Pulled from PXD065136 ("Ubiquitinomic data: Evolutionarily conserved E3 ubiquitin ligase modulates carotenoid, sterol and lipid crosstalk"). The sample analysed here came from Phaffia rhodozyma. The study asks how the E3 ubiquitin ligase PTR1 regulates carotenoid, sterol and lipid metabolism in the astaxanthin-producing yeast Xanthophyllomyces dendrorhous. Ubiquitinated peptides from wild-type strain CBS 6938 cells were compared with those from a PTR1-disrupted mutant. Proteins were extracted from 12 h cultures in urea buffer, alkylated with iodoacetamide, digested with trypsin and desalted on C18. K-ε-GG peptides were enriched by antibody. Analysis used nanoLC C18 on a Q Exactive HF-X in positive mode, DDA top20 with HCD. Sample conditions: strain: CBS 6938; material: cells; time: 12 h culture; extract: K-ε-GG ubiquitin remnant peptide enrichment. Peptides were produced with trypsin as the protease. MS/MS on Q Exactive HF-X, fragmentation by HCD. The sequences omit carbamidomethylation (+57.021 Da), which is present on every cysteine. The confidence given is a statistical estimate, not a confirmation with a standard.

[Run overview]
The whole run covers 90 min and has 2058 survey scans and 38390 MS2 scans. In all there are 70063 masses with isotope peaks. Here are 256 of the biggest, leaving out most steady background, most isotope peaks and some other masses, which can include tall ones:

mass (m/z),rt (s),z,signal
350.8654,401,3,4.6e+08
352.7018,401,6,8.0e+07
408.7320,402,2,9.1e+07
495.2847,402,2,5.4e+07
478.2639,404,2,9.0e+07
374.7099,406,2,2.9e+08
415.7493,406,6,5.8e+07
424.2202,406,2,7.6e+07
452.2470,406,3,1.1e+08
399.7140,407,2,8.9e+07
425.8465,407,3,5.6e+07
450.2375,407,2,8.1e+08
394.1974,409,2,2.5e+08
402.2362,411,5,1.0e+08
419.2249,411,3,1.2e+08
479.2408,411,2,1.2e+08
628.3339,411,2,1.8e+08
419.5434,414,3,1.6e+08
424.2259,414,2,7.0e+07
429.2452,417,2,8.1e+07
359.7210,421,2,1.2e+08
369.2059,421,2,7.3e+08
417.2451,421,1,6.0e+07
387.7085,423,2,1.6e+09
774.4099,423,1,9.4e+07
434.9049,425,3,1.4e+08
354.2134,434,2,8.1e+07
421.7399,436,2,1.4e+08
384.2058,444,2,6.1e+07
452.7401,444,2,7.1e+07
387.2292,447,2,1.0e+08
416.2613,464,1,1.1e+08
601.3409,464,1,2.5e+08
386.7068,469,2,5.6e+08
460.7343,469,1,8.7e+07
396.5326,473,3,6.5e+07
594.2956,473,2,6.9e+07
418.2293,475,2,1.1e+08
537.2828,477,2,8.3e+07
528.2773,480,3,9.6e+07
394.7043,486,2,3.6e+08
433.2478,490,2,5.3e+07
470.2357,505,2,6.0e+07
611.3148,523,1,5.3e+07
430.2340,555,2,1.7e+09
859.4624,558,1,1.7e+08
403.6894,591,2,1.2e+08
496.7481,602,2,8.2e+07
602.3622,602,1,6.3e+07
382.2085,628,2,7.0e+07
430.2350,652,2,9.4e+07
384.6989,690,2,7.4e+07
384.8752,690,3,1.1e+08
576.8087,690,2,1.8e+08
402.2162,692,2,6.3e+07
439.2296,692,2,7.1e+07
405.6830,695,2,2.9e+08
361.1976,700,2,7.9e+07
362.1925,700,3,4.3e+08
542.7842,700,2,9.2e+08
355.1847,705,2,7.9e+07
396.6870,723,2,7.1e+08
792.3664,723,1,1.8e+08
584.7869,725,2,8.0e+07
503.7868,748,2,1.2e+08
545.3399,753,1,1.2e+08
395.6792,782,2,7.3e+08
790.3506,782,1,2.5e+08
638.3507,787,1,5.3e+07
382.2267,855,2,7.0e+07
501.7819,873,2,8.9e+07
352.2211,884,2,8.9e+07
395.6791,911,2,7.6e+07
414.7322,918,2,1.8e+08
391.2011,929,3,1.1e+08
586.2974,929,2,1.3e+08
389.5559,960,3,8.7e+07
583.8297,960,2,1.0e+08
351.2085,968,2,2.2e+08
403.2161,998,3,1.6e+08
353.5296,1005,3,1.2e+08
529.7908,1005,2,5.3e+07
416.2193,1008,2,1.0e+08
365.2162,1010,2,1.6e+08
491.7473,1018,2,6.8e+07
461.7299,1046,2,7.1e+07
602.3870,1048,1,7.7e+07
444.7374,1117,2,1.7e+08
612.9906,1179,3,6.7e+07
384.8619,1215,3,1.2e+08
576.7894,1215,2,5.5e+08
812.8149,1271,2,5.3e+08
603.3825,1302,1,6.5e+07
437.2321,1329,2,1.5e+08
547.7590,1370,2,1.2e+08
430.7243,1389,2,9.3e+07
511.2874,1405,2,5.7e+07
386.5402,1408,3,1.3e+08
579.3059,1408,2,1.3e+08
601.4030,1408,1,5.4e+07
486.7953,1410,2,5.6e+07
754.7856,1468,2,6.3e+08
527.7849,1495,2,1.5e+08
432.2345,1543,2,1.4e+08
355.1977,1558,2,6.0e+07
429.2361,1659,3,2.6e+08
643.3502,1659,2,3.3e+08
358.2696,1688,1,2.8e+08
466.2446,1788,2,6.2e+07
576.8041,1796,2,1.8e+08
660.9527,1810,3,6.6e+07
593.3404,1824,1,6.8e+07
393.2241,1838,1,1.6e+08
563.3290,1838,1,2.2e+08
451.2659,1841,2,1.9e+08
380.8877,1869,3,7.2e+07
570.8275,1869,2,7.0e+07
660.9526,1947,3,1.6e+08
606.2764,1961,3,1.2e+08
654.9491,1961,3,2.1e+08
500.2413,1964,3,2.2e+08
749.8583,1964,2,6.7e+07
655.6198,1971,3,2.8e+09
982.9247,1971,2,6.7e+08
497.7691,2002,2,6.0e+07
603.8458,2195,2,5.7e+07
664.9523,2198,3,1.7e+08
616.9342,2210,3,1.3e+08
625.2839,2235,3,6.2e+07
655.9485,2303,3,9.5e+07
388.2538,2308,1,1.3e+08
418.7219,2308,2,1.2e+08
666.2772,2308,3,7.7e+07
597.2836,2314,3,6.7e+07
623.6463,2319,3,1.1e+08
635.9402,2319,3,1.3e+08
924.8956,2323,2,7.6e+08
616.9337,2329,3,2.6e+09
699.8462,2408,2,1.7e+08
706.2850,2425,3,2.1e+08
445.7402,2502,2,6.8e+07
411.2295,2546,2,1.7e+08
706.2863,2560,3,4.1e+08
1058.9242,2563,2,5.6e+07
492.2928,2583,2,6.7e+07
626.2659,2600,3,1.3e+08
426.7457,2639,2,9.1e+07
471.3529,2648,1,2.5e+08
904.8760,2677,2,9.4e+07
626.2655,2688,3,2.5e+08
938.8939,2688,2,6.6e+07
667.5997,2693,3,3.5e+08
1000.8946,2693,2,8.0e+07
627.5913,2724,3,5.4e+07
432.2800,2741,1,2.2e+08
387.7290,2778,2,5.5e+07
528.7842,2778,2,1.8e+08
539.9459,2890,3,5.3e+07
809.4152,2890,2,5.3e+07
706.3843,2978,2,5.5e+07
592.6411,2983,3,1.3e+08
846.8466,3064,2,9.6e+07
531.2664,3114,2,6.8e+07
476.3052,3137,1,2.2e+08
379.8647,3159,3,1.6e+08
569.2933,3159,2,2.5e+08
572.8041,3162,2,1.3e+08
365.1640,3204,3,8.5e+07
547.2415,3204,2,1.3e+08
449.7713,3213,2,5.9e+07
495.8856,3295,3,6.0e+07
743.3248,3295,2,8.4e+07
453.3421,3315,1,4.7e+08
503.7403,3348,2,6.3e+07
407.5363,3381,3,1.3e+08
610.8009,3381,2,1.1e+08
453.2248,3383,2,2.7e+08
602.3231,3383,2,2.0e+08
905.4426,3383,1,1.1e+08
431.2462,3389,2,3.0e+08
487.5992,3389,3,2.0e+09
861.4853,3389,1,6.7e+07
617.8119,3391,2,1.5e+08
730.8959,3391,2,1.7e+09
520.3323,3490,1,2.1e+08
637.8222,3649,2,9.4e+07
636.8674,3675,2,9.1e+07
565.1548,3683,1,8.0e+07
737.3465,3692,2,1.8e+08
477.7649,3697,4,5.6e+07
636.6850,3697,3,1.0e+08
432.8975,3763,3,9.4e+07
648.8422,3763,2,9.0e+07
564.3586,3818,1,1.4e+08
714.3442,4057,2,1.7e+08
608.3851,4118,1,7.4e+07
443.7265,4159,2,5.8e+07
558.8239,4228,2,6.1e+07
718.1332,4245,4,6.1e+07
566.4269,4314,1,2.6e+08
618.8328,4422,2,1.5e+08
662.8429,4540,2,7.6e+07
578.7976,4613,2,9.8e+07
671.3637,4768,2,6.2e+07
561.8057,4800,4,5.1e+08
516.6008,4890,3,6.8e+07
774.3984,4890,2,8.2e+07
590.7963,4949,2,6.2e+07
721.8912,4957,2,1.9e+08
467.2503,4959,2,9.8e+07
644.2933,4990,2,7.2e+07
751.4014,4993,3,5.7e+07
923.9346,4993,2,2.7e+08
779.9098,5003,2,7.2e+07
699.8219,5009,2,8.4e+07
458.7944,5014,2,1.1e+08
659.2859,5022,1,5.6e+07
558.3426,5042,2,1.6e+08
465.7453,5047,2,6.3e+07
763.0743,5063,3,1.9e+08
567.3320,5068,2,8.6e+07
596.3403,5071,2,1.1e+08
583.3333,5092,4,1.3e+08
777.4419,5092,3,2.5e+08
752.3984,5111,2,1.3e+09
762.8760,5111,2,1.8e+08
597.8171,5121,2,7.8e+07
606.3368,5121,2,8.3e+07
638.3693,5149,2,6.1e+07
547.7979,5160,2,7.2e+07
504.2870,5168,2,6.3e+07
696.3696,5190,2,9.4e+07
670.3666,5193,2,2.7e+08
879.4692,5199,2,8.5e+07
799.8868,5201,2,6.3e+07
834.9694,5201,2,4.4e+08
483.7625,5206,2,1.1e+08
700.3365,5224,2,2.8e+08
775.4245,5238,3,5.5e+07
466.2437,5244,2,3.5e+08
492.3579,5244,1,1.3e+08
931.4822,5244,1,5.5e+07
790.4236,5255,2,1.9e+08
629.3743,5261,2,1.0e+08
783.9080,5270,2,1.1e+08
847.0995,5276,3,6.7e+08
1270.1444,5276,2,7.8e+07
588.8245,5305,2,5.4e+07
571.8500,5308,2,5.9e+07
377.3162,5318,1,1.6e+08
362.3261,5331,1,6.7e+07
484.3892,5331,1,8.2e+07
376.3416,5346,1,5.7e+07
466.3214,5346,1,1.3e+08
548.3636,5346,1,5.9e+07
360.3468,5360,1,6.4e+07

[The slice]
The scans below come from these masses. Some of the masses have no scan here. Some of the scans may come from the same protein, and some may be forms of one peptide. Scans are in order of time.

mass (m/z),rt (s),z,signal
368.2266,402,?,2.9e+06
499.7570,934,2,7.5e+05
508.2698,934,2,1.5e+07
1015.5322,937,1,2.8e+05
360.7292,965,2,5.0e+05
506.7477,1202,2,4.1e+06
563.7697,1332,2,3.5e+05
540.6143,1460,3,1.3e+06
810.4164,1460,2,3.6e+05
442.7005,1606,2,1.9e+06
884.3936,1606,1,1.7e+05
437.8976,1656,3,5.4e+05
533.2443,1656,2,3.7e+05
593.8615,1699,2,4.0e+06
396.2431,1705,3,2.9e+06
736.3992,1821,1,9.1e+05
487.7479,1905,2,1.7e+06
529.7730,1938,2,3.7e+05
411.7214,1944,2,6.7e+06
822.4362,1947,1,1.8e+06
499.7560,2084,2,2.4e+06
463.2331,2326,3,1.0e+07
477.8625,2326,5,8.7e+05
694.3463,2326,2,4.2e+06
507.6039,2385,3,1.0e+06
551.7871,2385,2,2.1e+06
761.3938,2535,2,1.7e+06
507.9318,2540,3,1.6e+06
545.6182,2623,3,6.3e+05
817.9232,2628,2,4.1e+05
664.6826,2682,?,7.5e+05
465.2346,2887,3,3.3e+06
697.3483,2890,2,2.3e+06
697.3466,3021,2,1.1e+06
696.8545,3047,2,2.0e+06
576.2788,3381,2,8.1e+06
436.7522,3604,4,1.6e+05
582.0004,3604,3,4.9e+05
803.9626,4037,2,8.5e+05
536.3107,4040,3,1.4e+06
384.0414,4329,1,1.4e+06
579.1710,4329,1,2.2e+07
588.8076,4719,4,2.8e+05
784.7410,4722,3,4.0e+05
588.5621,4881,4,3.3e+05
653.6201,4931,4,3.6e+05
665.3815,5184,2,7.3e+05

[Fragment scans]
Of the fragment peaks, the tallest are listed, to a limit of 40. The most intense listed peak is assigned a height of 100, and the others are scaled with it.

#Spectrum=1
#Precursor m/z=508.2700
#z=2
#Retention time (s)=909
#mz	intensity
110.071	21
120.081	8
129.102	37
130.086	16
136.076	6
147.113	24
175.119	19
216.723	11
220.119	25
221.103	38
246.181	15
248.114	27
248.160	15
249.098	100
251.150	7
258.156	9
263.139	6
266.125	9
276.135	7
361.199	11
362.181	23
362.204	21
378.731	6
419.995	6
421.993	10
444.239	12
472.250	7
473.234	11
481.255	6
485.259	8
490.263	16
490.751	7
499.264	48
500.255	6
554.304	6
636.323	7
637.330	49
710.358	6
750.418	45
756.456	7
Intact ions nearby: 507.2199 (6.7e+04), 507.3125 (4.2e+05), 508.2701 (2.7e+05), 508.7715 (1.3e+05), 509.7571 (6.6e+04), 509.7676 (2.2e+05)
Possible sequences:
1. QHLFQNTK (99%)
Annotation: {"110.071": "H immonium", "120.081": "F immonium", "129.102": "y1-H2O", "130.086": "y1-NH3", "147.113": "y1", "248.114": "b2-H2O", "248.160": "y2", "249.098": "b2-NH3", "251.150": "int HL", "266.125": "b2", "276.135": "int FQ", "361.199": "b3-H2O", "362.181": "b3-NH3", "362.204": "y3", "444.239": "y7^2", "472.250": "y4-H2O", "473.234": "y4-NH3", "490.263": "y4", "499.264": "prec-H2O^2", "636.323": "b5-H2O", "637.330": "y5", "750.418": "y6"}

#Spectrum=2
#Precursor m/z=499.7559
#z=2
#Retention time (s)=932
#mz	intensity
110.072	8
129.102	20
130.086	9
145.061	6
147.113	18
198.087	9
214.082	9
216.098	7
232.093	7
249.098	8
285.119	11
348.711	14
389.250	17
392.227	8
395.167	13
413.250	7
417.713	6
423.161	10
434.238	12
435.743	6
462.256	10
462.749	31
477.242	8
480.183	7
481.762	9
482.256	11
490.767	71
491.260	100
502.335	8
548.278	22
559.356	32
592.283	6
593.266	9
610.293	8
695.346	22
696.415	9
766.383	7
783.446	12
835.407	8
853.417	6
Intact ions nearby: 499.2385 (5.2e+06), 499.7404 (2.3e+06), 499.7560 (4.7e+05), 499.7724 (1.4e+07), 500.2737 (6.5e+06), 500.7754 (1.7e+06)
Possible sequences:
1. [Gln->pyro-Glu]-QHLFQNTK (90%)
Annotation: {"110.072": "H immonium", "129.102": "y1-H2O", "130.086": "y1-NH3", "147.113": "y1", "249.098": "b2"}
Likely co-fragmented peptide: SGSAFANTSR [z=2] - b2 145.061, b3 232.093, y4 477.242, y5 548.278, y6 695.346, y7 766.383, y8 853.417

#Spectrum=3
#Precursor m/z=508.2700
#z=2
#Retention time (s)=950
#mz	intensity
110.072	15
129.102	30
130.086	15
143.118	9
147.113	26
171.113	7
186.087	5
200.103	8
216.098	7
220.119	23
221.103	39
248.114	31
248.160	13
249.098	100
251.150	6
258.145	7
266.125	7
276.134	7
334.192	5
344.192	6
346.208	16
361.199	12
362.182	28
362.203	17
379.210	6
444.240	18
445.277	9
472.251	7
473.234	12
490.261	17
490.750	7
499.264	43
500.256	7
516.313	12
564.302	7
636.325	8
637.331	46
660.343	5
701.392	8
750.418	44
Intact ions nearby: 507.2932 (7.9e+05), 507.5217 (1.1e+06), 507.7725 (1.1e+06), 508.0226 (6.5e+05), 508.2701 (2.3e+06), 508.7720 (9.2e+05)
Same precursor as scan 1. Shared peaks include scan 1's b2, y1, y2, y3, y4, y5, y6 and y7^2.
Possible sequences:
1. QHLFQNTK (99%)
Annotation: {"110.072": "H immonium", "129.102": "y1-H2O", "130.086": "y1-NH3", "147.113": "y1", "216.098": "int NT", "248.114": "b2-H2O", "248.160": "y2", "249.098": "b2-NH3", "251.150": "int HL", "266.125": "b2", "276.134": "int FQ", "344.192": "y3-H2O", "361.199": "b3-H2O", "362.182": "b3-NH3", "362.203": "y3", "379.210": "b3", "444.240": "y7^2", "472.251": "y4-H2O", "473.234": "y4-NH3", "490.261": "y4", "499.264": "prec-H2O^2", "636.325": "b5-H2O", "637.331": "y5", "750.418": "y6"}

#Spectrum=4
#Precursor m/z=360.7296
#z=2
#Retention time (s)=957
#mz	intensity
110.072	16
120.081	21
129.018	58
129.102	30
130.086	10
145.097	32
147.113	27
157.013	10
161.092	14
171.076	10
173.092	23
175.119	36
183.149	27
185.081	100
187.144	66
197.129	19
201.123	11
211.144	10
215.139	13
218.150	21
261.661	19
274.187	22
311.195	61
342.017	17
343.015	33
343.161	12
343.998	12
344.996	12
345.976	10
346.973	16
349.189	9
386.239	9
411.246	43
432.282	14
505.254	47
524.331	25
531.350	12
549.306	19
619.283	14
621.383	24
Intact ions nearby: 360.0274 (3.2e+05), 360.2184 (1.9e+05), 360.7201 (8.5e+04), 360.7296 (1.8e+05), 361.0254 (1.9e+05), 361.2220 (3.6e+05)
Possible sequences: none found

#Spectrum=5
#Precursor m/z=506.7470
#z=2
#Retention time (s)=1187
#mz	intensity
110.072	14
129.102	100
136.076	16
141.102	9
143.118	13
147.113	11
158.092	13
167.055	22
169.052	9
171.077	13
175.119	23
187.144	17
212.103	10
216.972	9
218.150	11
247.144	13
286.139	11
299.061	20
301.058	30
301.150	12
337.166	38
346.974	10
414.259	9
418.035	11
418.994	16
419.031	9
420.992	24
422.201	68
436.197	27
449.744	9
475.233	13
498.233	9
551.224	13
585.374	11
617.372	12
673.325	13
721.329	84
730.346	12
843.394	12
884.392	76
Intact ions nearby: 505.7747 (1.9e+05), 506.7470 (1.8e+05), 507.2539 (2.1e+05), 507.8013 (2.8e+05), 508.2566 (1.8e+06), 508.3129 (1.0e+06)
Possible sequences:
1. KYGIDTCR (99%)
Annotation: {"136.076": "Y immonium", "158.092": "y1-NH3", "175.119": "y1", "286.139": "int GID", "436.197": "y3", "498.233": "prec-NH3^2", "551.224": "y4", "721.329": "y6", "884.392": "y7"}

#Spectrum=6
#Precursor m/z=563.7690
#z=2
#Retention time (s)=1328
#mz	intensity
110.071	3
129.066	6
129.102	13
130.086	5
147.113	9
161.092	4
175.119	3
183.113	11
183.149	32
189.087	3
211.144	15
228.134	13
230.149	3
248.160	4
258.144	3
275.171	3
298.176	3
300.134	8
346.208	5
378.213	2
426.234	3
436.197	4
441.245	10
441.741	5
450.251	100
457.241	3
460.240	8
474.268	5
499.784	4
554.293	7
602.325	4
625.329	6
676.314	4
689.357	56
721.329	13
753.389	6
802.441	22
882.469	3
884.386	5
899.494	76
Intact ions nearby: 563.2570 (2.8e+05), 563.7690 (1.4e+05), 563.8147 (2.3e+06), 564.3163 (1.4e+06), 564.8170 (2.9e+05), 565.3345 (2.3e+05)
Against scan 5, the neutral mass is about 114.04 Da heavier. Recurring here: scan 5's y1, y3, y6 and y7.
Possible sequences:
1. K[GG]YGIDTCR (90%)
Annotation: {"175.119": "y1", "378.213": "a2", "436.197": "y3", "721.329": "y6", "884.386": "y7"}
Likely co-fragmented peptide: GAVPLSQQAQK [z=2] - b2 129.066, y1 147.113, b3 228.134, y2 275.171, y3 346.208, y4 474.268, y5 602.325, y6 689.357, y7 802.441, y8 899.494

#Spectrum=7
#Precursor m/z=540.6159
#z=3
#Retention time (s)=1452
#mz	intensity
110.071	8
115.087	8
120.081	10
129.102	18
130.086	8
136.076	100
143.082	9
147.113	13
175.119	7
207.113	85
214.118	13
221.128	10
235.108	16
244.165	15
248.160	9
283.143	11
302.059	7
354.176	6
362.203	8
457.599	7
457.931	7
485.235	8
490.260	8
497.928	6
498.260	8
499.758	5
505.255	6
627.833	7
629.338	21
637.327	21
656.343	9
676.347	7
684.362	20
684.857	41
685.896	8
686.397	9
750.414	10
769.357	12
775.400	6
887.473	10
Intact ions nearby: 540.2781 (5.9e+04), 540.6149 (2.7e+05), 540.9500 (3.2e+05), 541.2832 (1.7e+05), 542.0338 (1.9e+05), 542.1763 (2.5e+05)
Against scan 1, the neutral mass is about 604.30 Da heavier. Shared peaks include scan 1's y1, y2, y3, y4, y5 and y6.
Possible sequences:
1. AYQK[GG]QHLFQNTK (99%)
Annotation: {"110.071": "H immonium", "120.081": "F immonium", "129.102": "y1-H2O", "130.086": "y1-NH3", "136.076": "Y immonium", "147.113": "y1", "207.113": "a2", "235.108": "b2", "248.160": "y2", "362.203": "y3", "490.260": "y4", "499.758": "y8-NH3^2", "629.338": "y9^2", "637.327": "y5", "684.362": "y10-H2O^2", "684.857": "y10-NH3^2", "750.414": "y6", "887.473": "y7"}

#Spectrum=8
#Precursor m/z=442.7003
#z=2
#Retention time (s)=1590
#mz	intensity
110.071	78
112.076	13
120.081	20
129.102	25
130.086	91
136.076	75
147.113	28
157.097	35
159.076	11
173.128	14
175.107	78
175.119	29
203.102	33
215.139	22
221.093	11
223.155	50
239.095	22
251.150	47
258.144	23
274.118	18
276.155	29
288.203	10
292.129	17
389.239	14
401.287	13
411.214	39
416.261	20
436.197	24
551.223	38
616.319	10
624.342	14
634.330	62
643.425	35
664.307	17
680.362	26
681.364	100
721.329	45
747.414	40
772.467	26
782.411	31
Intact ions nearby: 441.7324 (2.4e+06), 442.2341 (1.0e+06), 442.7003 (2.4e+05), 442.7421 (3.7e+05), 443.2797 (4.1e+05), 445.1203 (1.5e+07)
Compared with scan 5, the neutral mass is about 128.09 Da lighter. Shared peaks include scan 5's y1, y3, y4 and y6.
Possible sequences:
1. YGIDTCR (99%)
Annotation: {"136.076": "Y immonium", "175.119": "y1", "221.093": "b2", "436.197": "y3", "551.223": "y4", "664.307": "y5", "721.329": "y6"}

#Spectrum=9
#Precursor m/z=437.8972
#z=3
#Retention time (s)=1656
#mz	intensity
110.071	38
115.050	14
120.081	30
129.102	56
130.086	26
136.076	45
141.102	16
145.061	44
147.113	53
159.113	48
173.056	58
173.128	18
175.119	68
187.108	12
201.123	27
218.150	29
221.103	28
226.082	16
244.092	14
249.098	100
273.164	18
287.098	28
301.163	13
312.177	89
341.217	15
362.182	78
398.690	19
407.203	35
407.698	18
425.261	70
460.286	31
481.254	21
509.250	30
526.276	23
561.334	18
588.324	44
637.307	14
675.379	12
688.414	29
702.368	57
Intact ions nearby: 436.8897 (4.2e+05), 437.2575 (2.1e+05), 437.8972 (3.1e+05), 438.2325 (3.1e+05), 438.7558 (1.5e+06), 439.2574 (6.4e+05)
Possible sequences:
1. [Gln->pyro-Glu]-QHLFQNTK[GG]AK (95%)
Annotation: {"110.071": "H immonium", "120.081": "F immonium", "129.102": "y1-H2O", "130.086": "y1-NH3", "147.113": "y1", "201.123": "y2-NH3", "218.150": "y2", "221.103": "a2", "249.098": "b2", "362.182": "b3", "460.286": "y3", "481.254": "a4", "509.250": "b4", "526.276": "int HLFQ", "561.334": "y4", "637.307": "b5", "675.379": "y5"}

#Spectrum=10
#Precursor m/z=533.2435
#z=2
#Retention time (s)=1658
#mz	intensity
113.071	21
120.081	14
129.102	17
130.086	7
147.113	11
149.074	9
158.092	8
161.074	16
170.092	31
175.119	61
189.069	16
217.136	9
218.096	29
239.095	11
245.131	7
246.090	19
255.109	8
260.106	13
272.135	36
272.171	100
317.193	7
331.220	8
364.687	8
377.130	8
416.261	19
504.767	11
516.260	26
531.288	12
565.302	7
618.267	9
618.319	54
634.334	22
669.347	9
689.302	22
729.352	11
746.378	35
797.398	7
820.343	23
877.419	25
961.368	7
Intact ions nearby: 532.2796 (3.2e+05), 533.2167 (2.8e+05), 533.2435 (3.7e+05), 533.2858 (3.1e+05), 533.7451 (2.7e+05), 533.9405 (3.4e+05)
Possible sequences:
1. GMMQSDAAVR (99%)
Annotation: {"158.092": "y1-NH3", "161.074": "a2", "175.119": "y1", "189.069": "b2", "364.687": "y7-H2O^2", "416.261": "y4", "531.288": "y5", "618.319": "y6", "729.352": "y7-NH3", "746.378": "y7", "877.419": "y8"}

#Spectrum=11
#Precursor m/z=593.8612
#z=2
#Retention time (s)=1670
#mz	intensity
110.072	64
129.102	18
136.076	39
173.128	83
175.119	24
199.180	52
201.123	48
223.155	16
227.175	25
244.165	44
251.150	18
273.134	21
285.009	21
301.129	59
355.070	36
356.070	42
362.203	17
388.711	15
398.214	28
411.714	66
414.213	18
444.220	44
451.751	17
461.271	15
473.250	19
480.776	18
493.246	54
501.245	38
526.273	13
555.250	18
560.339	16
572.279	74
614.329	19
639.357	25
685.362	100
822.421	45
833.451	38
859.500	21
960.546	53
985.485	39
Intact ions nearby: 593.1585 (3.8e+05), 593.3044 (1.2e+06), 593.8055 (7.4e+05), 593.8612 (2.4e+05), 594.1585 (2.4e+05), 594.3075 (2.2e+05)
Possible sequences:
1. ILTGK[GG]VVSAGK (99%)
Annotation: {"129.102": "y1-H2O", "199.180": "a2", "227.175": "b2", "362.203": "y4", "461.271": "y5", "480.776": "y9^2", "560.339": "y6", "859.500": "y8", "960.546": "y9"}

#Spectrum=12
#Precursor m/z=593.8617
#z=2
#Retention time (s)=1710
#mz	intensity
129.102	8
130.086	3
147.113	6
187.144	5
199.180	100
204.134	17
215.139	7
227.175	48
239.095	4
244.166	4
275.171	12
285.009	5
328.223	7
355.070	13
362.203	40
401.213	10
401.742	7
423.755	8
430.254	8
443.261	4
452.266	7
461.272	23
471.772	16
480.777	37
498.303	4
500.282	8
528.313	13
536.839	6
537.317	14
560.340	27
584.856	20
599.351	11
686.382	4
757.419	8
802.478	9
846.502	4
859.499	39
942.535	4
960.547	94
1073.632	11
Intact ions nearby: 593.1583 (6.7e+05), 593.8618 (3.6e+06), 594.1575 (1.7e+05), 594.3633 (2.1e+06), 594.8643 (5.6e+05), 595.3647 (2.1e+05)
Same precursor as scan 11. The peaks in common include that scan's b2, y4, y5, y6, y8, y9 and y9^2.
Possible sequences:
1. ILTGK[GG]VVSAGK (99%)
Annotation: {"129.102": "y1-H2O", "130.086": "y1-NH3", "147.113": "y1", "187.144": "int LT-CO", "199.180": "a2", "204.134": "y2", "215.139": "int LT", "227.175": "b2", "275.171": "y3", "328.223": "b3", "362.203": "y4", "401.213": "int TGK[GG]", "401.742": "y7^2", "430.254": "y8^2", "443.261": "y5-H2O", "461.272": "y5", "471.772": "y9-H2O^2", "480.777": "y9^2", "498.303": "int GK[GG]VV", "500.282": "int TGK[GG]V", "528.313": "y10-H2O^2", "537.317": "y10^2", "560.340": "y6", "584.856": "prec-H2O^2", "802.478": "y7", "859.499": "y8", "942.535": "y9-H2O", "960.547": "y9", "1073.632": "y10"}

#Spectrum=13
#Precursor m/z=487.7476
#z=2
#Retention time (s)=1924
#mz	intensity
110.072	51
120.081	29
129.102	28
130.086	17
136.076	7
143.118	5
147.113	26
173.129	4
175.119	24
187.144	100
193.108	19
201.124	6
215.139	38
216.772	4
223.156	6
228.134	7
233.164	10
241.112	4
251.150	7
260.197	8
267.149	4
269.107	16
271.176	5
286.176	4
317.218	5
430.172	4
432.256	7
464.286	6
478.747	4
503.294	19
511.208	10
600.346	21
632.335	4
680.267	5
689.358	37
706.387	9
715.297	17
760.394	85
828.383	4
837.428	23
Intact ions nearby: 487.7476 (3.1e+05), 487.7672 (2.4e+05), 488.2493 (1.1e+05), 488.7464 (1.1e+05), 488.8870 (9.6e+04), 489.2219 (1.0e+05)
Possible sequences:
1. HMQNFGLK (99%)
Annotation: {"110.072": "H immonium", "120.081": "F immonium", "129.102": "y1-H2O", "130.086": "y1-NH3", "147.113": "y1", "241.112": "a2", "260.197": "y2", "269.107": "b2", "317.218": "y3", "464.286": "y4", "511.208": "b4", "689.358": "y6-NH3", "706.387": "y6", "715.297": "b6", "828.383": "b7", "837.428": "y7"}
Likely co-fragmented peptide: TLAGEAGISR [z=2] - y1 175.119, b2 215.139, b3 286.176, y4 432.256, y5 503.294, y6 632.335, y8 760.394

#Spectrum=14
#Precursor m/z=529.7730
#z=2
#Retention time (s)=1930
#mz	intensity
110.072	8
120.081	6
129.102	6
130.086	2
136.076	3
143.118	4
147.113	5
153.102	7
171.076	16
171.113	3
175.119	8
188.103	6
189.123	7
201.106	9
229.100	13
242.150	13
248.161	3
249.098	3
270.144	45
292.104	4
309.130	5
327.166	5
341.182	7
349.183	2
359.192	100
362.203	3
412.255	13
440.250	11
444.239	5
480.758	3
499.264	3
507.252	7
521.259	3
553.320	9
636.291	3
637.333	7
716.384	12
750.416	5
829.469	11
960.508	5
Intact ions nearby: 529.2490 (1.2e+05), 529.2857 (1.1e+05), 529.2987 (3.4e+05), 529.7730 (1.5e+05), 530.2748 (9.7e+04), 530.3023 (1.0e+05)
Possible sequences:
1. [Carbamyl]-QHLFQNTK (40%)
2. something unlisted (60%)
Annotation: {"110.072": "H immonium", "120.081": "F immonium", "129.102": "y1-H2O", "130.086": "y1-NH3", "147.113": "y1", "248.161": "y2", "292.104": "b2-NH3", "309.130": "b2", "362.203": "y3", "444.239": "y7^2", "521.259": "prec-NH3^2", "637.333": "y5", "750.416": "y6"}

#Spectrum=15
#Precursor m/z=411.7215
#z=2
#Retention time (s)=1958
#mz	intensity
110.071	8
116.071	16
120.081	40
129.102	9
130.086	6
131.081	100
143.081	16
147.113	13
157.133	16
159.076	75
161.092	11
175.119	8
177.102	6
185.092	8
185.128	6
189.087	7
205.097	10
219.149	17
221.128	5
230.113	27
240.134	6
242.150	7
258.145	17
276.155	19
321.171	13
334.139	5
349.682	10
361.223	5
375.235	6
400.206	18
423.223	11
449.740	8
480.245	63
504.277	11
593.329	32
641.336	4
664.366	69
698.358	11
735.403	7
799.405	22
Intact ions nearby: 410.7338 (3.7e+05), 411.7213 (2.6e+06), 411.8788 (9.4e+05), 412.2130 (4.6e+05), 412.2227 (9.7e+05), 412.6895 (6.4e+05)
Possible sequences:
1. SAAIGFEK (99%)
Annotation: {"120.081": "F immonium", "129.102": "y1-H2O", "130.086": "y1-NH3", "131.081": "a2", "143.081": "int AA", "147.113": "y1", "157.133": "int AI-CO", "159.076": "b2", "177.102": "int GF-CO", "185.128": "int AI", "205.097": "int GF", "230.113": "b3", "242.150": "int AIG", "258.145": "y2-H2O", "276.155": "y2", "334.139": "int GFE", "423.223": "y3", "480.245": "y4", "593.329": "y5", "664.366": "y6", "735.403": "y7"}

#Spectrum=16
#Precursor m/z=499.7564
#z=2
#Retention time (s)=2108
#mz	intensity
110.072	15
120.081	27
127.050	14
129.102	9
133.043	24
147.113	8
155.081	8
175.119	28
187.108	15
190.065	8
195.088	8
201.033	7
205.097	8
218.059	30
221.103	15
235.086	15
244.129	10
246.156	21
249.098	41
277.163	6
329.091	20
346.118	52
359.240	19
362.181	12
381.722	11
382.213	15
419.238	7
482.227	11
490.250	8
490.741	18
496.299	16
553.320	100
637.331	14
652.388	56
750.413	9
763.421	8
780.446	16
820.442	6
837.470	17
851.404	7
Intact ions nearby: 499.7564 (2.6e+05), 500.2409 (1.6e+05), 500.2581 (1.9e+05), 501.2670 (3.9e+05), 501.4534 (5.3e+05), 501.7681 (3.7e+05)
Compared with scan 1, the neutral mass is about 17.03 Da lighter. Recurring here: that scan's y1, y5 and y6. Moved by the same mass: that scan's b2 to 249.098.
Possible sequences:
1. [Gln->pyro-Glu]-QHLFQNTK (90%)
Annotation: {"110.072": "H immonium", "120.081": "F immonium", "129.102": "y1-H2O", "147.113": "y1", "221.103": "a2", "249.098": "b2", "362.181": "b3", "637.331": "y5", "750.413": "y6"}

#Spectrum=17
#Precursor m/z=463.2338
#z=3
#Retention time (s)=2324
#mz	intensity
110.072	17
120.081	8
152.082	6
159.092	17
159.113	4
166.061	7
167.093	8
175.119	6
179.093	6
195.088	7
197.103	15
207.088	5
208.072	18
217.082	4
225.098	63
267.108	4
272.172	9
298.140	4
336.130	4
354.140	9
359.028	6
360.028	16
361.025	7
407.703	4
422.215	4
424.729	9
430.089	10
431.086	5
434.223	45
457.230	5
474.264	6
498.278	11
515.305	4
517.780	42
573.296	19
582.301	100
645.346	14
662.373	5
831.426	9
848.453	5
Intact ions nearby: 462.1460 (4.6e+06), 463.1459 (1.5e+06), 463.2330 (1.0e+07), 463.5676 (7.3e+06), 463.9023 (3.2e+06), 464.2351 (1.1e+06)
Possible sequences:
1. SHESVWFSRPR (99%)
Annotation: {"110.072": "H immonium", "120.081": "F immonium", "159.092": "W immonium", "175.119": "y1", "197.103": "a2", "207.088": "b2-H2O", "217.082": "int ES", "225.098": "b2", "267.108": "int HE", "272.172": "y2", "336.130": "b3-H2O", "354.140": "b3", "424.729": "y6^2", "434.223": "y10^3", "457.230": "prec-H2O^3", "474.264": "y7^2", "498.278": "y4-NH3", "515.305": "y4", "517.780": "y8^2", "573.296": "y9-H2O^2", "582.301": "y9^2", "645.346": "y5-NH3", "662.373": "y5", "831.426": "y6-NH3", "848.453": "y6"}

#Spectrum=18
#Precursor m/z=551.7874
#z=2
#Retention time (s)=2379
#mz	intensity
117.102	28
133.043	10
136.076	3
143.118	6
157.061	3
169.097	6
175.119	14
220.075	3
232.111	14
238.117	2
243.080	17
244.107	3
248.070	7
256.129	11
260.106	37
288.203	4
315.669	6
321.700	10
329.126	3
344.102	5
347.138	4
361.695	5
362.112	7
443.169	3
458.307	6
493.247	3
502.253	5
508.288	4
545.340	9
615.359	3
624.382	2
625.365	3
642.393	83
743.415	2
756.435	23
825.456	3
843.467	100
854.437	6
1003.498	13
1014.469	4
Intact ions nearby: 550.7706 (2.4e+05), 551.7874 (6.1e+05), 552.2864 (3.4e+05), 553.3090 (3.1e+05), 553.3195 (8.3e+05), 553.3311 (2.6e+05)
Possible sequences:
1. VCSNPSGLIR (99%)
Annotation: {"133.043": "C(cam) immonium", "175.119": "y1", "220.075": "int CS-CO", "232.111": "a2", "248.070": "int CS", "260.106": "b2", "288.203": "y2", "321.700": "y6^2", "329.126": "b3-H2O", "344.102": "int CSN-H2O", "347.138": "b3", "362.112": "int CSN", "443.169": "b4-H2O", "458.307": "y4", "493.247": "y9-H2O^2", "502.253": "y9^2", "545.340": "y5", "624.382": "y6-H2O", "625.365": "y6-NH3", "642.393": "y6", "756.435": "y7", "825.456": "y8-H2O", "843.467": "y8", "1003.498": "y9"}

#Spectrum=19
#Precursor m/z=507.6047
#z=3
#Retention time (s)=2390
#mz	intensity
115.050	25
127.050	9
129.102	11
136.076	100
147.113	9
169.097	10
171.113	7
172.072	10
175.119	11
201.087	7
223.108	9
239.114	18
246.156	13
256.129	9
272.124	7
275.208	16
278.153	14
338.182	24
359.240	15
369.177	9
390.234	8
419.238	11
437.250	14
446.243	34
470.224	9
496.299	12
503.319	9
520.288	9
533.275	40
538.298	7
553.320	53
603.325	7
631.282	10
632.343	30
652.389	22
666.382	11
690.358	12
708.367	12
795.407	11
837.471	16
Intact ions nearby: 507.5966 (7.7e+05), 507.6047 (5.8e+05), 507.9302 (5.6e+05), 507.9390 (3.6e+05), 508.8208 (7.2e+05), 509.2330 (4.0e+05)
Possible sequences:
1. TPAEAINGTYIDKK (90%)
Annotation: {"129.102": "y1-H2O", "136.076": "Y immonium", "147.113": "y1", "171.113": "a2", "272.124": "int AEA", "275.208": "y2", "369.177": "int PAEA", "390.234": "y3", "470.224": "b5", "503.319": "y4", "666.382": "y5"}

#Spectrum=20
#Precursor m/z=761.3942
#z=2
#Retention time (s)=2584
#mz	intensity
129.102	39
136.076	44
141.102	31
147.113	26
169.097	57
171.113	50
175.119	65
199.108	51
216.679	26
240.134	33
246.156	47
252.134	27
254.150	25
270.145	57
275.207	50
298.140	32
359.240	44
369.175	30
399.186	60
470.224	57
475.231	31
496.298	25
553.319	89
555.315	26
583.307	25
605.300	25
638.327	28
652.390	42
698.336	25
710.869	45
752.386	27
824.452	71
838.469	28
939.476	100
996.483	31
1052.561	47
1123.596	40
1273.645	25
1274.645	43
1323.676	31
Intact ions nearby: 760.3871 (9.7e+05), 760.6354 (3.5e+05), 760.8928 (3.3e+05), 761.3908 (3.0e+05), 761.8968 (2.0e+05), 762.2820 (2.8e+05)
Compared with scan 19, this peptide measures about 0.98 Da heavier. The peaks in common include that scan's b5, y1 and y2.
Possible sequences:
1. TPAEAIN[Deamidated]GTYIDKK (99%)
Annotation: {"129.102": "y1-H2O", "136.076": "Y immonium", "141.102": "int PA-CO", "147.113": "y1", "169.097": "int PA", "171.113": "a2", "199.108": "b2", "252.134": "b3-H2O", "270.145": "b3", "275.207": "y2", "298.140": "int PAE", "369.175": "int PAEA", "399.186": "b4", "470.224": "b5", "555.315": "a6", "583.307": "b6", "698.336": "b7", "710.869": "y13^2", "752.386": "prec-H2O^2", "824.452": "y7", "939.476": "y8", "1052.561": "y9", "1123.596": "y10", "1323.676": "y12"}

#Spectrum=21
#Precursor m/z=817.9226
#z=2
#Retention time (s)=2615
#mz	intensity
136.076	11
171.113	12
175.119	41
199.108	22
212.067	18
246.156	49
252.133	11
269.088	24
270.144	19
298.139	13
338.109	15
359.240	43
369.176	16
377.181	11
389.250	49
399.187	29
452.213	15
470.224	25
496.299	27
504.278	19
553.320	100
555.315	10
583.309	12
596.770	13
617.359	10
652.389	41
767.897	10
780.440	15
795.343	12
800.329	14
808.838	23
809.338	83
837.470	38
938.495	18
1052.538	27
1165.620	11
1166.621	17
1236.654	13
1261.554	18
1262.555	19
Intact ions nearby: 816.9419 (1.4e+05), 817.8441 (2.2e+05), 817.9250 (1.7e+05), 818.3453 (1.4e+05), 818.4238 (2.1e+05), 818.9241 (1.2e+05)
Compared with scan 19, this peptide measures about 114.04 Da heavier. The peaks in common include that scan's b5. Shifted by that mass: that scan's y2 to 389.250, y3 to 504.278, y4 to 617.359.
Possible sequences:
1. TPAEAINGTYIDK[GG]K (98%)
Annotation: {"136.076": "Y immonium", "171.113": "a2", "199.108": "b2", "252.133": "b3-H2O", "270.144": "b3", "298.139": "int PAE", "369.176": "int PAEA", "389.250": "y2", "399.187": "b4", "452.213": "b5-H2O", "470.224": "b5", "504.278": "y3", "555.315": "a6", "583.309": "b6", "617.359": "y4", "938.495": "y7", "1052.538": "y8", "1165.620": "y9", "1236.654": "y10"}

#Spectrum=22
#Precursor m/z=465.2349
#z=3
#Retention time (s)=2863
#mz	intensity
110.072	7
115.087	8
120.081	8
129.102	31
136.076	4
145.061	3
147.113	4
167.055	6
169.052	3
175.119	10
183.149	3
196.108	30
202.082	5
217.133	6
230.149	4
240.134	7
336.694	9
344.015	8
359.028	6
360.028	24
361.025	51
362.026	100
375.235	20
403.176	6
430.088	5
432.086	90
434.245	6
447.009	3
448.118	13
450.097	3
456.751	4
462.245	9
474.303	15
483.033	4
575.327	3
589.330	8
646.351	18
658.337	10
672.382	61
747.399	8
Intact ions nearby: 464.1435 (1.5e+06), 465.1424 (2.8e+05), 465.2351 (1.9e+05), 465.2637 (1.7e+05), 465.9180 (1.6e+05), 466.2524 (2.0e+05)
Possible sequences:
1. K[GG]CPFTGDVSIR (90%)
Annotation: {"120.081": "F immonium", "175.119": "y1", "375.235": "y3", "403.176": "b2", "474.303": "y4", "589.330": "y5", "646.351": "y6", "747.399": "y7"}

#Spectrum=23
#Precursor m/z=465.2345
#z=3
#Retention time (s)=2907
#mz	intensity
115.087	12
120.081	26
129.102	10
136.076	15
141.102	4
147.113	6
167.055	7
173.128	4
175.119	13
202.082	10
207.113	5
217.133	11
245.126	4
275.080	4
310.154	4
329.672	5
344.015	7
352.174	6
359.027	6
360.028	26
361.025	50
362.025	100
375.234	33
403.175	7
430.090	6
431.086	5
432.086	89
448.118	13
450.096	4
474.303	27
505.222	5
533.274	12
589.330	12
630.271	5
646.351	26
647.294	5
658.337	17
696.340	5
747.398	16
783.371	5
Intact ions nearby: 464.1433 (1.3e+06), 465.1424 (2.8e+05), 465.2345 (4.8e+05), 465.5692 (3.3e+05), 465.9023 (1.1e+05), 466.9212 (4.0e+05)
The same precursor as scan 22. Recurring here: scan 22's b2, y1, y3, y4, y5, y6 and y7.
Possible sequences:
1. K[GG]CPFTGDVSIR (99%)
Annotation: {"120.081": "F immonium", "175.119": "y1", "375.234": "y3", "403.175": "b2", "474.303": "y4", "589.330": "y5", "630.271": "b4-NH3", "646.351": "y6", "647.294": "b4", "747.398": "y7"}

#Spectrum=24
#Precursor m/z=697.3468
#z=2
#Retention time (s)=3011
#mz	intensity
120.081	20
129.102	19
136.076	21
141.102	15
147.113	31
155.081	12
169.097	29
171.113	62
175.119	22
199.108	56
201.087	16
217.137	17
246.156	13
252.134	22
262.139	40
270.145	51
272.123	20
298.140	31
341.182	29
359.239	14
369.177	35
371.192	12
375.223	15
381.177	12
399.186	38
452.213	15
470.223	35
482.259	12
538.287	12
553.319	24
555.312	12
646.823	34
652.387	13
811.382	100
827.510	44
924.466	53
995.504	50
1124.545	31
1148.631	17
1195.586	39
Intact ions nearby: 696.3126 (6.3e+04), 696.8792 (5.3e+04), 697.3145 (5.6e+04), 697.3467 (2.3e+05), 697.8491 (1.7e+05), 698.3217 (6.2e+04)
Against scan 20, this peptide measures about 128.09 Da lighter. The peaks in common include scan 20's b2, b3, b4, b5 and y1. Moved by the same mass, divided by the ion's charge: scan 20's y8 to 811.382 (y7 here), y9 to 924.466 (y8 here), y10 to 995.504 (y9 here), y12 to 1195.586 (y11 here), y13^2 to 646.823 (y12^2 here).
Possible sequences:
1. TPAEAIN[Deamidated]GTYIDK (95%)
Annotation: {"129.102": "y1-H2O", "136.076": "Y immonium", "141.102": "int PA-CO", "147.113": "y1", "169.097": "int PA", "171.113": "a2", "199.108": "b2", "201.087": "int AE", "252.134": "b3-H2O", "262.139": "y2", "270.145": "b3", "272.123": "int AEA", "298.140": "int PAE", "369.177": "int PAEA", "371.192": "a4", "375.223": "y3", "381.177": "b4-H2O", "399.186": "b4", "452.213": "b5-H2O", "470.223": "b5", "482.259": "int PAEAI", "538.287": "y4", "646.823": "y12^2", "811.382": "y7", "924.466": "y8", "995.504": "y9", "1124.545": "y10", "1195.586": "y11"}

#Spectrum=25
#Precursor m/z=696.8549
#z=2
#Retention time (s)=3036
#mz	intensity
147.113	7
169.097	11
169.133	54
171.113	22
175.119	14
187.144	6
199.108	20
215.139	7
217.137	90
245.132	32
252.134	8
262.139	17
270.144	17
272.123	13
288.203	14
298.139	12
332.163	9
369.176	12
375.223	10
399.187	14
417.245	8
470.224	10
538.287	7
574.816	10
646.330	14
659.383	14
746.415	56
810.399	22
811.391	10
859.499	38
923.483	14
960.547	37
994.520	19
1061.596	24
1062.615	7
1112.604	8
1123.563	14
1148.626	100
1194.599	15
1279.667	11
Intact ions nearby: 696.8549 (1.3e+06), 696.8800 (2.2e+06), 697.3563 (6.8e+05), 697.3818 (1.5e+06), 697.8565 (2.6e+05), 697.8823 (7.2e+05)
Against scan 24, this peptide measures about 0.98 Da lighter. Recurring here: scan 24's b2, b3, b4, b5, y1, y2, y3 and y4. Shifted by that mass: that scan's y7 to 810.399, y8 to 923.483, y9 to 994.520, y10 to 1123.563, y11 to 1194.599.
Possible sequences:
1. TPAEAINGTYIDK (99%)
Annotation: {"147.113": "y1", "171.113": "a2", "199.108": "b2", "252.134": "b3-H2O", "262.139": "y2", "270.144": "b3", "272.123": "int AEA", "298.139": "int PAE", "369.176": "int PAEA", "375.223": "y3", "399.187": "b4", "470.224": "b5", "538.287": "y4", "646.330": "y12^2", "810.399": "y7", "923.483": "y8", "994.520": "y9", "1123.563": "y10", "1194.599": "y11"}

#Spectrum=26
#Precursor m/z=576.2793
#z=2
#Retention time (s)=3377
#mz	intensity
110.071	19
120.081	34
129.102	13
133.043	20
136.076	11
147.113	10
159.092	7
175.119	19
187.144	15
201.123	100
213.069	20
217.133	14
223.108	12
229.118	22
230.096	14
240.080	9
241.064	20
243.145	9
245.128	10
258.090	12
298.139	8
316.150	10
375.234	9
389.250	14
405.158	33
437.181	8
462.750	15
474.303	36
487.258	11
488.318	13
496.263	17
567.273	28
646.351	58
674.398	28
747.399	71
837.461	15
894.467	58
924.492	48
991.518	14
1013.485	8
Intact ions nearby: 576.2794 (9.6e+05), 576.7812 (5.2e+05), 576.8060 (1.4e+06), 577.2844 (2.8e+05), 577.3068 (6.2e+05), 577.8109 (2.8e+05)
Compared with scan 23, this peptide measures about 242.14 Da lighter. Shared peaks include scan 23's y1, y3, y4, y6 and y7. Moved by the same mass: scan 23's b4 to 405.158 (b3 here).
Possible sequences:
1. CPFTGDVSIR (99%)
Annotation: {"120.081": "F immonium", "133.043": "a1", "175.119": "y1", "201.123": "int SI", "217.133": "int PF-CO", "230.096": "a2", "240.080": "b2-H2O", "245.128": "int PF", "258.090": "b2", "375.234": "y3", "405.158": "b3", "474.303": "y4", "487.258": "y9-H2O^2", "496.263": "y9^2", "567.273": "prec-H2O^2", "646.351": "y6", "747.399": "y7", "894.467": "y8", "991.518": "y9"}
Likely co-fragmented peptide: DISYWVNKK [z=2] - y1 147.113, b2 229.118, b3 316.150, y3 389.250, y4 488.318, y5 674.398, y6 837.461, y7 924.492

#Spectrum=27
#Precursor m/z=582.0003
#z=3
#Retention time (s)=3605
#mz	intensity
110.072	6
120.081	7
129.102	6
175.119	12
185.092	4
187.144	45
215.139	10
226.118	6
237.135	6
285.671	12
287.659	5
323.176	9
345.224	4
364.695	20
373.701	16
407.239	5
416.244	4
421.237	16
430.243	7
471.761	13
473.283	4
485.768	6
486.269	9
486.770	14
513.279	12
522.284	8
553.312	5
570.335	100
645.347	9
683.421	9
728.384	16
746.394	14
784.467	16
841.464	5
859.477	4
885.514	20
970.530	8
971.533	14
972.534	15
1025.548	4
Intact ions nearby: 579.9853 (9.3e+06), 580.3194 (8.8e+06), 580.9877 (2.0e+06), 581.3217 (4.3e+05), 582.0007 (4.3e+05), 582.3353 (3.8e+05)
Possible sequences:
1. HVHSLATITTIPQVAR (99%)
Annotation: {"110.072": "H immonium", "175.119": "y1", "187.144": "int TI-CO", "215.139": "int TI", "226.118": "int PQ", "237.135": "b2", "285.671": "y5^2", "287.659": "b5^2", "323.176": "b6^2", "345.224": "y3", "364.695": "b7-H2O^2", "373.701": "b7^2", "421.237": "b8-H2O^2", "430.243": "b8^2", "471.761": "b9-H2O^2", "473.283": "y4", "522.284": "b10-H2O^2", "553.312": "y5-NH3", "570.335": "y5", "645.347": "b6", "683.421": "y6", "728.384": "b7-H2O", "746.394": "b7", "784.467": "y7", "841.464": "b8-H2O", "859.477": "b8", "885.514": "y8"}

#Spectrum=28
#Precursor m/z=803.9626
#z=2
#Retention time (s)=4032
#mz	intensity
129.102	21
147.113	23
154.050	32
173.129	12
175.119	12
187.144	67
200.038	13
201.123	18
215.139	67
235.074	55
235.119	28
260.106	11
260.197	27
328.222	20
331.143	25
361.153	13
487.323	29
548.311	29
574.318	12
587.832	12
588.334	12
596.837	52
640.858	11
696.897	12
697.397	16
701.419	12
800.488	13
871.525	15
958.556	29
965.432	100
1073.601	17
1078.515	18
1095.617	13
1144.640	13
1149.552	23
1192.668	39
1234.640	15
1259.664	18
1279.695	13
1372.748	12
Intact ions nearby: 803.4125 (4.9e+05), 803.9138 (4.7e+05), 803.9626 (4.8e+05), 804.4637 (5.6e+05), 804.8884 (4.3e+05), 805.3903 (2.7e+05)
Possible sequences:
1. TILSPHSAVVDGGIIK (99%)
Annotation: {"129.102": "y1-H2O", "147.113": "y1", "187.144": "a2", "215.139": "b2", "235.119": "int PH", "260.197": "y2", "328.222": "b3", "487.323": "y5", "548.311": "y11^2", "587.832": "y12-H2O^2", "588.334": "y12-H2O^2 M+1", "596.837": "y12^2", "696.897": "y14^2", "697.397": "y14^2 M+1", "701.419": "y7", "800.488": "y8", "871.525": "y9", "958.556": "y10", "1095.617": "y11", "1192.668": "y12", "1234.640": "b13", "1279.695": "y13"}
Likely co-fragmented peptide: TVCVAIPYDQATDR [z=2] - y1 175.119, b2 201.123, b3 361.153, y8 965.432, y9 1078.515, y10 1149.552

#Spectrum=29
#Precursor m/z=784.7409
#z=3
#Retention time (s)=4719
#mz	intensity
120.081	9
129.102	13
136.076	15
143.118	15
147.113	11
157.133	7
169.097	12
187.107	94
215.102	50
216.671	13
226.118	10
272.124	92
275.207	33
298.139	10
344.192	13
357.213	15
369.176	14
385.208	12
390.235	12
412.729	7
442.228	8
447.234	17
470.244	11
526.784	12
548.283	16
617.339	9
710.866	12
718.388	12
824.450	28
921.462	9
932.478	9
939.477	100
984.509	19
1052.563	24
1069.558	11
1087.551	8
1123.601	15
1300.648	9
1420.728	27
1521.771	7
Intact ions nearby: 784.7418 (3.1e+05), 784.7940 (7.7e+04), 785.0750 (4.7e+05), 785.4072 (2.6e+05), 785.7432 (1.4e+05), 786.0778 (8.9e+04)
Compared with scan 20, the neutral mass is about 830.43 Da heavier. The peaks in common include scan 20's y1, y2, y7, y8, y9, y10 and y13^2. Moved by the same mass: scan 20's b5 to 1300.648 (b12 here).
Possible sequences:
1. DVGLGFK[GG]TPAEAIN[Deamidated]GTYIDKK (90%)
Annotation: {"120.081": "F immonium", "129.102": "y1-H2O", "136.076": "Y immonium", "147.113": "y1", "169.097": "int PA", "187.107": "a2", "215.102": "b2", "272.124": "b3", "275.207": "y2", "298.139": "int PAE", "344.192": "int K[GG]T", "357.213": "a4", "369.176": "int PAEA", "385.208": "b4", "390.235": "y3", "412.729": "y7^2", "442.228": "b5", "447.234": "int GFK[GG]", "470.244": "y8^2", "526.784": "y9^2", "548.283": "int GFK[GG]T", "710.866": "y13^2", "824.450": "y7", "921.462": "y8-H2O", "932.478": "b8", "939.477": "y8", "984.509": "y17^2", "1052.563": "y9", "1069.558": "y19^2", "1123.601": "y10", "1300.648": "b12", "1420.728": "y13", "1521.771": "y14"}

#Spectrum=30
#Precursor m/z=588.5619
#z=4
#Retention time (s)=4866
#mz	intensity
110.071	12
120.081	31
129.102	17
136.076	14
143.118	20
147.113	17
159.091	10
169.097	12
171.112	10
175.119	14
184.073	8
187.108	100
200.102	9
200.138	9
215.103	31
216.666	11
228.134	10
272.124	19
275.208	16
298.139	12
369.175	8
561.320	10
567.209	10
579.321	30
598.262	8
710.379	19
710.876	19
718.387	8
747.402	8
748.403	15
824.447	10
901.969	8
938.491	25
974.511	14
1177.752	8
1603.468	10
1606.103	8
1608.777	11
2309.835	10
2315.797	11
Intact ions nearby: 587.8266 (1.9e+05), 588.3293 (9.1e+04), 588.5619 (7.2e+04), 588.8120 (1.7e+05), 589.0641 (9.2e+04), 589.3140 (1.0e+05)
Relative to scan 29, the neutral mass is about 0.98 Da lighter. Shared peaks include scan 29's b2, b3, y1, y2 and y7. Moved by the same mass, divided by the ion's charge: that scan's y8 to 938.491, y13^2 to 710.379.
Possible sequences:
1. DVGLGFK[GG]TPAEAINGTYIDKK (90%)
Annotation: {"120.081": "F immonium", "129.102": "y1-H2O", "136.076": "Y immonium", "143.118": "int GL-CO", "147.113": "y1", "169.097": "int PA", "171.112": "int GL", "187.108": "a2", "200.138": "int IN-CO", "215.103": "b2", "228.134": "int IN", "272.124": "b3", "275.208": "y2", "298.139": "int PAE", "369.175": "int PAEA", "710.379": "y13^2", "710.876": "y13^2 M+1", "824.447": "y7", "938.491": "y8"}

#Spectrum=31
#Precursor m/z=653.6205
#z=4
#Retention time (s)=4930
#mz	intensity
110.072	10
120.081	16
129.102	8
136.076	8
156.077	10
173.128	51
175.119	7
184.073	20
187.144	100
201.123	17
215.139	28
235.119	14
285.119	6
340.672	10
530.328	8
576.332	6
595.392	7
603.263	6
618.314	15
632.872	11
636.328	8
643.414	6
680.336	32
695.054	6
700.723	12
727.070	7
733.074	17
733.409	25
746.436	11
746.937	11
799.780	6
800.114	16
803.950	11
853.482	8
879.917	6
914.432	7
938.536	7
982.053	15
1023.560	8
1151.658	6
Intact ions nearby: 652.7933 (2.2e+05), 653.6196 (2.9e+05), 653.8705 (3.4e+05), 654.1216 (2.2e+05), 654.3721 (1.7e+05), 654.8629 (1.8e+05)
Possible sequences:
1. TILSPHSAVVDGGIIKDQHLEILR (99%)
Annotation: {"110.072": "H immonium", "173.128": "int LS-CO", "175.119": "y1", "187.144": "a2", "201.123": "int LS", "215.139": "b2", "235.119": "int PH", "530.328": "y4", "576.332": "y9^2", "632.872": "y10^2", "643.414": "y5", "700.723": "y19^3", "733.074": "y20^3", "733.409": "y20^3 M+1", "746.436": "y13^2", "746.937": "y13^2 M+1", "799.780": "y22^3", "800.114": "y22^3 M+1", "803.950": "y14^2", "853.482": "y15^2", "938.536": "y17^2", "982.053": "y18^2", "1023.560": "y8", "1151.658": "y9"}

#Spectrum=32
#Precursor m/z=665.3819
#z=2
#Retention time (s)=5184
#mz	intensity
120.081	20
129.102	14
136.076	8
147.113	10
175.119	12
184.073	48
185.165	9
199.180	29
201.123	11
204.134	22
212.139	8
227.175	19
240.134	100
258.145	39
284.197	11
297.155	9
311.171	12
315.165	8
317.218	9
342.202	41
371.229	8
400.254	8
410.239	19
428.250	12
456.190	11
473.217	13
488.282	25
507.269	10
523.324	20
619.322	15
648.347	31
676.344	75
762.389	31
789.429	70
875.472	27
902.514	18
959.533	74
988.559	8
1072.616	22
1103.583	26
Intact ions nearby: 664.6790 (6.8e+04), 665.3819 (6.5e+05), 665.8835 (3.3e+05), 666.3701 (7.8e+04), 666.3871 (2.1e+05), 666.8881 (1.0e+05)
Possible sequences:
1. GTVLGIIGMGNIGK (99%)
Annotation: {"129.102": "y1-H2O", "147.113": "y1", "199.180": "int II-CO", "201.123": "int TV", "204.134": "y2", "227.175": "int II", "240.134": "b3-H2O", "258.145": "b3", "284.197": "int LGI", "317.218": "y3", "371.229": "b4", "400.254": "a5", "410.239": "b5-H2O", "428.250": "b5", "488.282": "y5", "523.324": "b6-H2O", "619.322": "y6", "676.344": "y7", "789.429": "y8", "902.514": "y9", "959.533": "y10", "1072.616": "y11"}

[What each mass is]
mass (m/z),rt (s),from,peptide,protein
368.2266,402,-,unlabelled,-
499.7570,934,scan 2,[Gln->pyro-Glu]-QHLFQNTK,40s ribosomal protein s11 (A0A0F7SWC9)
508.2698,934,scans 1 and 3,QHLFQNTK,40s ribosomal protein s11 (A0A0F7SWC9)
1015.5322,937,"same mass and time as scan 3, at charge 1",QHLFQNTK,40s ribosomal protein s11 (A0A0F7SWC9)
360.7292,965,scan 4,unlabelled,-
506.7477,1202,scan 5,KYGIDTCR,40s ribosomal protein s11 (A0A0F7SWC9)
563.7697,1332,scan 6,K[GG]YGIDTCR,40s ribosomal protein s11 (A0A0F7SWC9)
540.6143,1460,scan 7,AYQK[GG]QHLFQNTK,40s ribosomal protein s11 (A0A0F7SWC9)
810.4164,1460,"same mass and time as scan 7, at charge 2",AYQK[GG]QHLFQNTK,40s ribosomal protein s11 (A0A0F7SWC9)
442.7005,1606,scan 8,YGIDTCR,40s ribosomal protein s11 (A0A0F7SWC9)
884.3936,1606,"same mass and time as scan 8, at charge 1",YGIDTCR,40s ribosomal protein s11 (A0A0F7SWC9)
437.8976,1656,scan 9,[Gln->pyro-Glu]-QHLFQNTK[GG]AK,40s ribosomal protein s11 (A0A0F7SWC9)
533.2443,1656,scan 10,GMMQSDAAVR,Glycerate-and formate-dehydrogenase (A0A0F7SL99)
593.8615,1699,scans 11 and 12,ILTGK[GG]VVSAGK,40s ribosomal protein s11 (A0A0F7SWC9)
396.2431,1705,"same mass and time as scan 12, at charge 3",ILTGK[GG]VVSAGK,40s ribosomal protein s11 (A0A0F7SWC9)
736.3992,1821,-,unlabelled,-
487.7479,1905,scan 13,HMQNFGLK,Glycerate-and formate-dehydrogenase (A0A0F7SL99)
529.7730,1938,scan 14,[Carbamyl]-QHLFQNTK (only a guess),"40s ribosomal protein s11 (A0A0F7SWC9), if the peptide is right"
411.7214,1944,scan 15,SAAIGFEK,40s ribosomal protein s11 (A0A0F7SWC9)
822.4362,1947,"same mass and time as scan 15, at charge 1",SAAIGFEK,40s ribosomal protein s11 (A0A0F7SWC9)
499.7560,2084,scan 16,[Gln->pyro-Glu]-QHLFQNTK,40s ribosomal protein s11 (A0A0F7SWC9)
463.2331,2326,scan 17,SHESVWFSRPR,40s ribosomal protein s11 (A0A0F7SWC9)
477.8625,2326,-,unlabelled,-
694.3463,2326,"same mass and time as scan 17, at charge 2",SHESVWFSRPR,40s ribosomal protein s11 (A0A0F7SWC9)
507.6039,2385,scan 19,TPAEAINGTYIDKK,40s ribosomal protein s11 (A0A0F7SWC9)
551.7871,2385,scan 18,VCSNPSGLIR,40s ribosomal protein s11 (A0A0F7SWC9)
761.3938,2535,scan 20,TPAEAIN[Deamidated]GTYIDKK,40s ribosomal protein s11 (A0A0F7SWC9)
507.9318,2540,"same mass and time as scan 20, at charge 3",TPAEAIN[Deamidated]GTYIDKK,40s ribosomal protein s11 (A0A0F7SWC9)
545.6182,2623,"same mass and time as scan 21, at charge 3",TPAEAINGTYIDK[GG]K,40s ribosomal protein s11 (A0A0F7SWC9)
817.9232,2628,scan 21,TPAEAINGTYIDK[GG]K,40s ribosomal protein s11 (A0A0F7SWC9)
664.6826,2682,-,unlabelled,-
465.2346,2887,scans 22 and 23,K[GG]CPFTGDVSIR,40s ribosomal protein s11 (A0A0F7SWC9)
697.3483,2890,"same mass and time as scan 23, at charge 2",K[GG]CPFTGDVSIR,40s ribosomal protein s11 (A0A0F7SWC9)
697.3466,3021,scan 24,TPAEAIN[Deamidated]GTYIDK,40s ribosomal protein s11 (A0A0F7SWC9)
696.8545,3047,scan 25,TPAEAINGTYIDK,40s ribosomal protein s11 (A0A0F7SWC9)
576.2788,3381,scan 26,CPFTGDVSIR,40s ribosomal protein s11 (A0A0F7SWC9)
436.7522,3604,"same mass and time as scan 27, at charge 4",HVHSLATITTIPQVAR,Glycerate-and formate-dehydrogenase (A0A0F7SL99)
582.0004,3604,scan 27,HVHSLATITTIPQVAR,Glycerate-and formate-dehydrogenase (A0A0F7SL99)
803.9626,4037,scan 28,TILSPHSAVVDGGIIK,Glycerate-and formate-dehydrogenase (A0A0F7SL99)
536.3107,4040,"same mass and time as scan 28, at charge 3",TILSPHSAVVDGGIIK,Glycerate-and formate-dehydrogenase (A0A0F7SL99)
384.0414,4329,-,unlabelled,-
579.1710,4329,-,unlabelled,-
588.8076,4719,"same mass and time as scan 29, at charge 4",DVGLGFK[GG]TPAEAIN[Deamidated]GTYIDKK,40s ribosomal protein s11 (A0A0F7SWC9)
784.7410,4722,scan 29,DVGLGFK[GG]TPAEAIN[Deamidated]GTYIDKK,40s ribosomal protein s11 (A0A0F7SWC9)
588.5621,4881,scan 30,DVGLGFK[GG]TPAEAINGTYIDKK,40s ribosomal protein s11 (A0A0F7SWC9)
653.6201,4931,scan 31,TILSPHSAVVDGGIIKDQHLEILR,Glycerate-and formate-dehydrogenase (A0A0F7SL99)
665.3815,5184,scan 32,GTVLGIIGMGNIGK,Glycerate-and formate-dehydrogenase (A0A0F7SL99)

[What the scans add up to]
- Scans 1, 2, 3, 5, 6, 7, 8, 9, 11, 12, 15, 16, 17, 18, 19, 20, 21, 22, 23, 24, 25, 26, 29 and 30: 14 peptides of 40s ribosomal protein s11 (A0A0F7SWC9, Phaffia rhodozyma). These scans cover residues 7-17, 28-45, 52-59, 109-122, 137-167 and 170-180 of its 256 residues. Scan 14 may belong here too.
- Scans 10, 13, 27, 28, 31 and 32: 6 peptides of Glycerate-and formate-dehydrogenase (A0A0F7SL99, Phaffia rhodozyma). These scans cover residues 83-98, 195-204, 221-234, 239-246 and 353-376 of its 392 residues.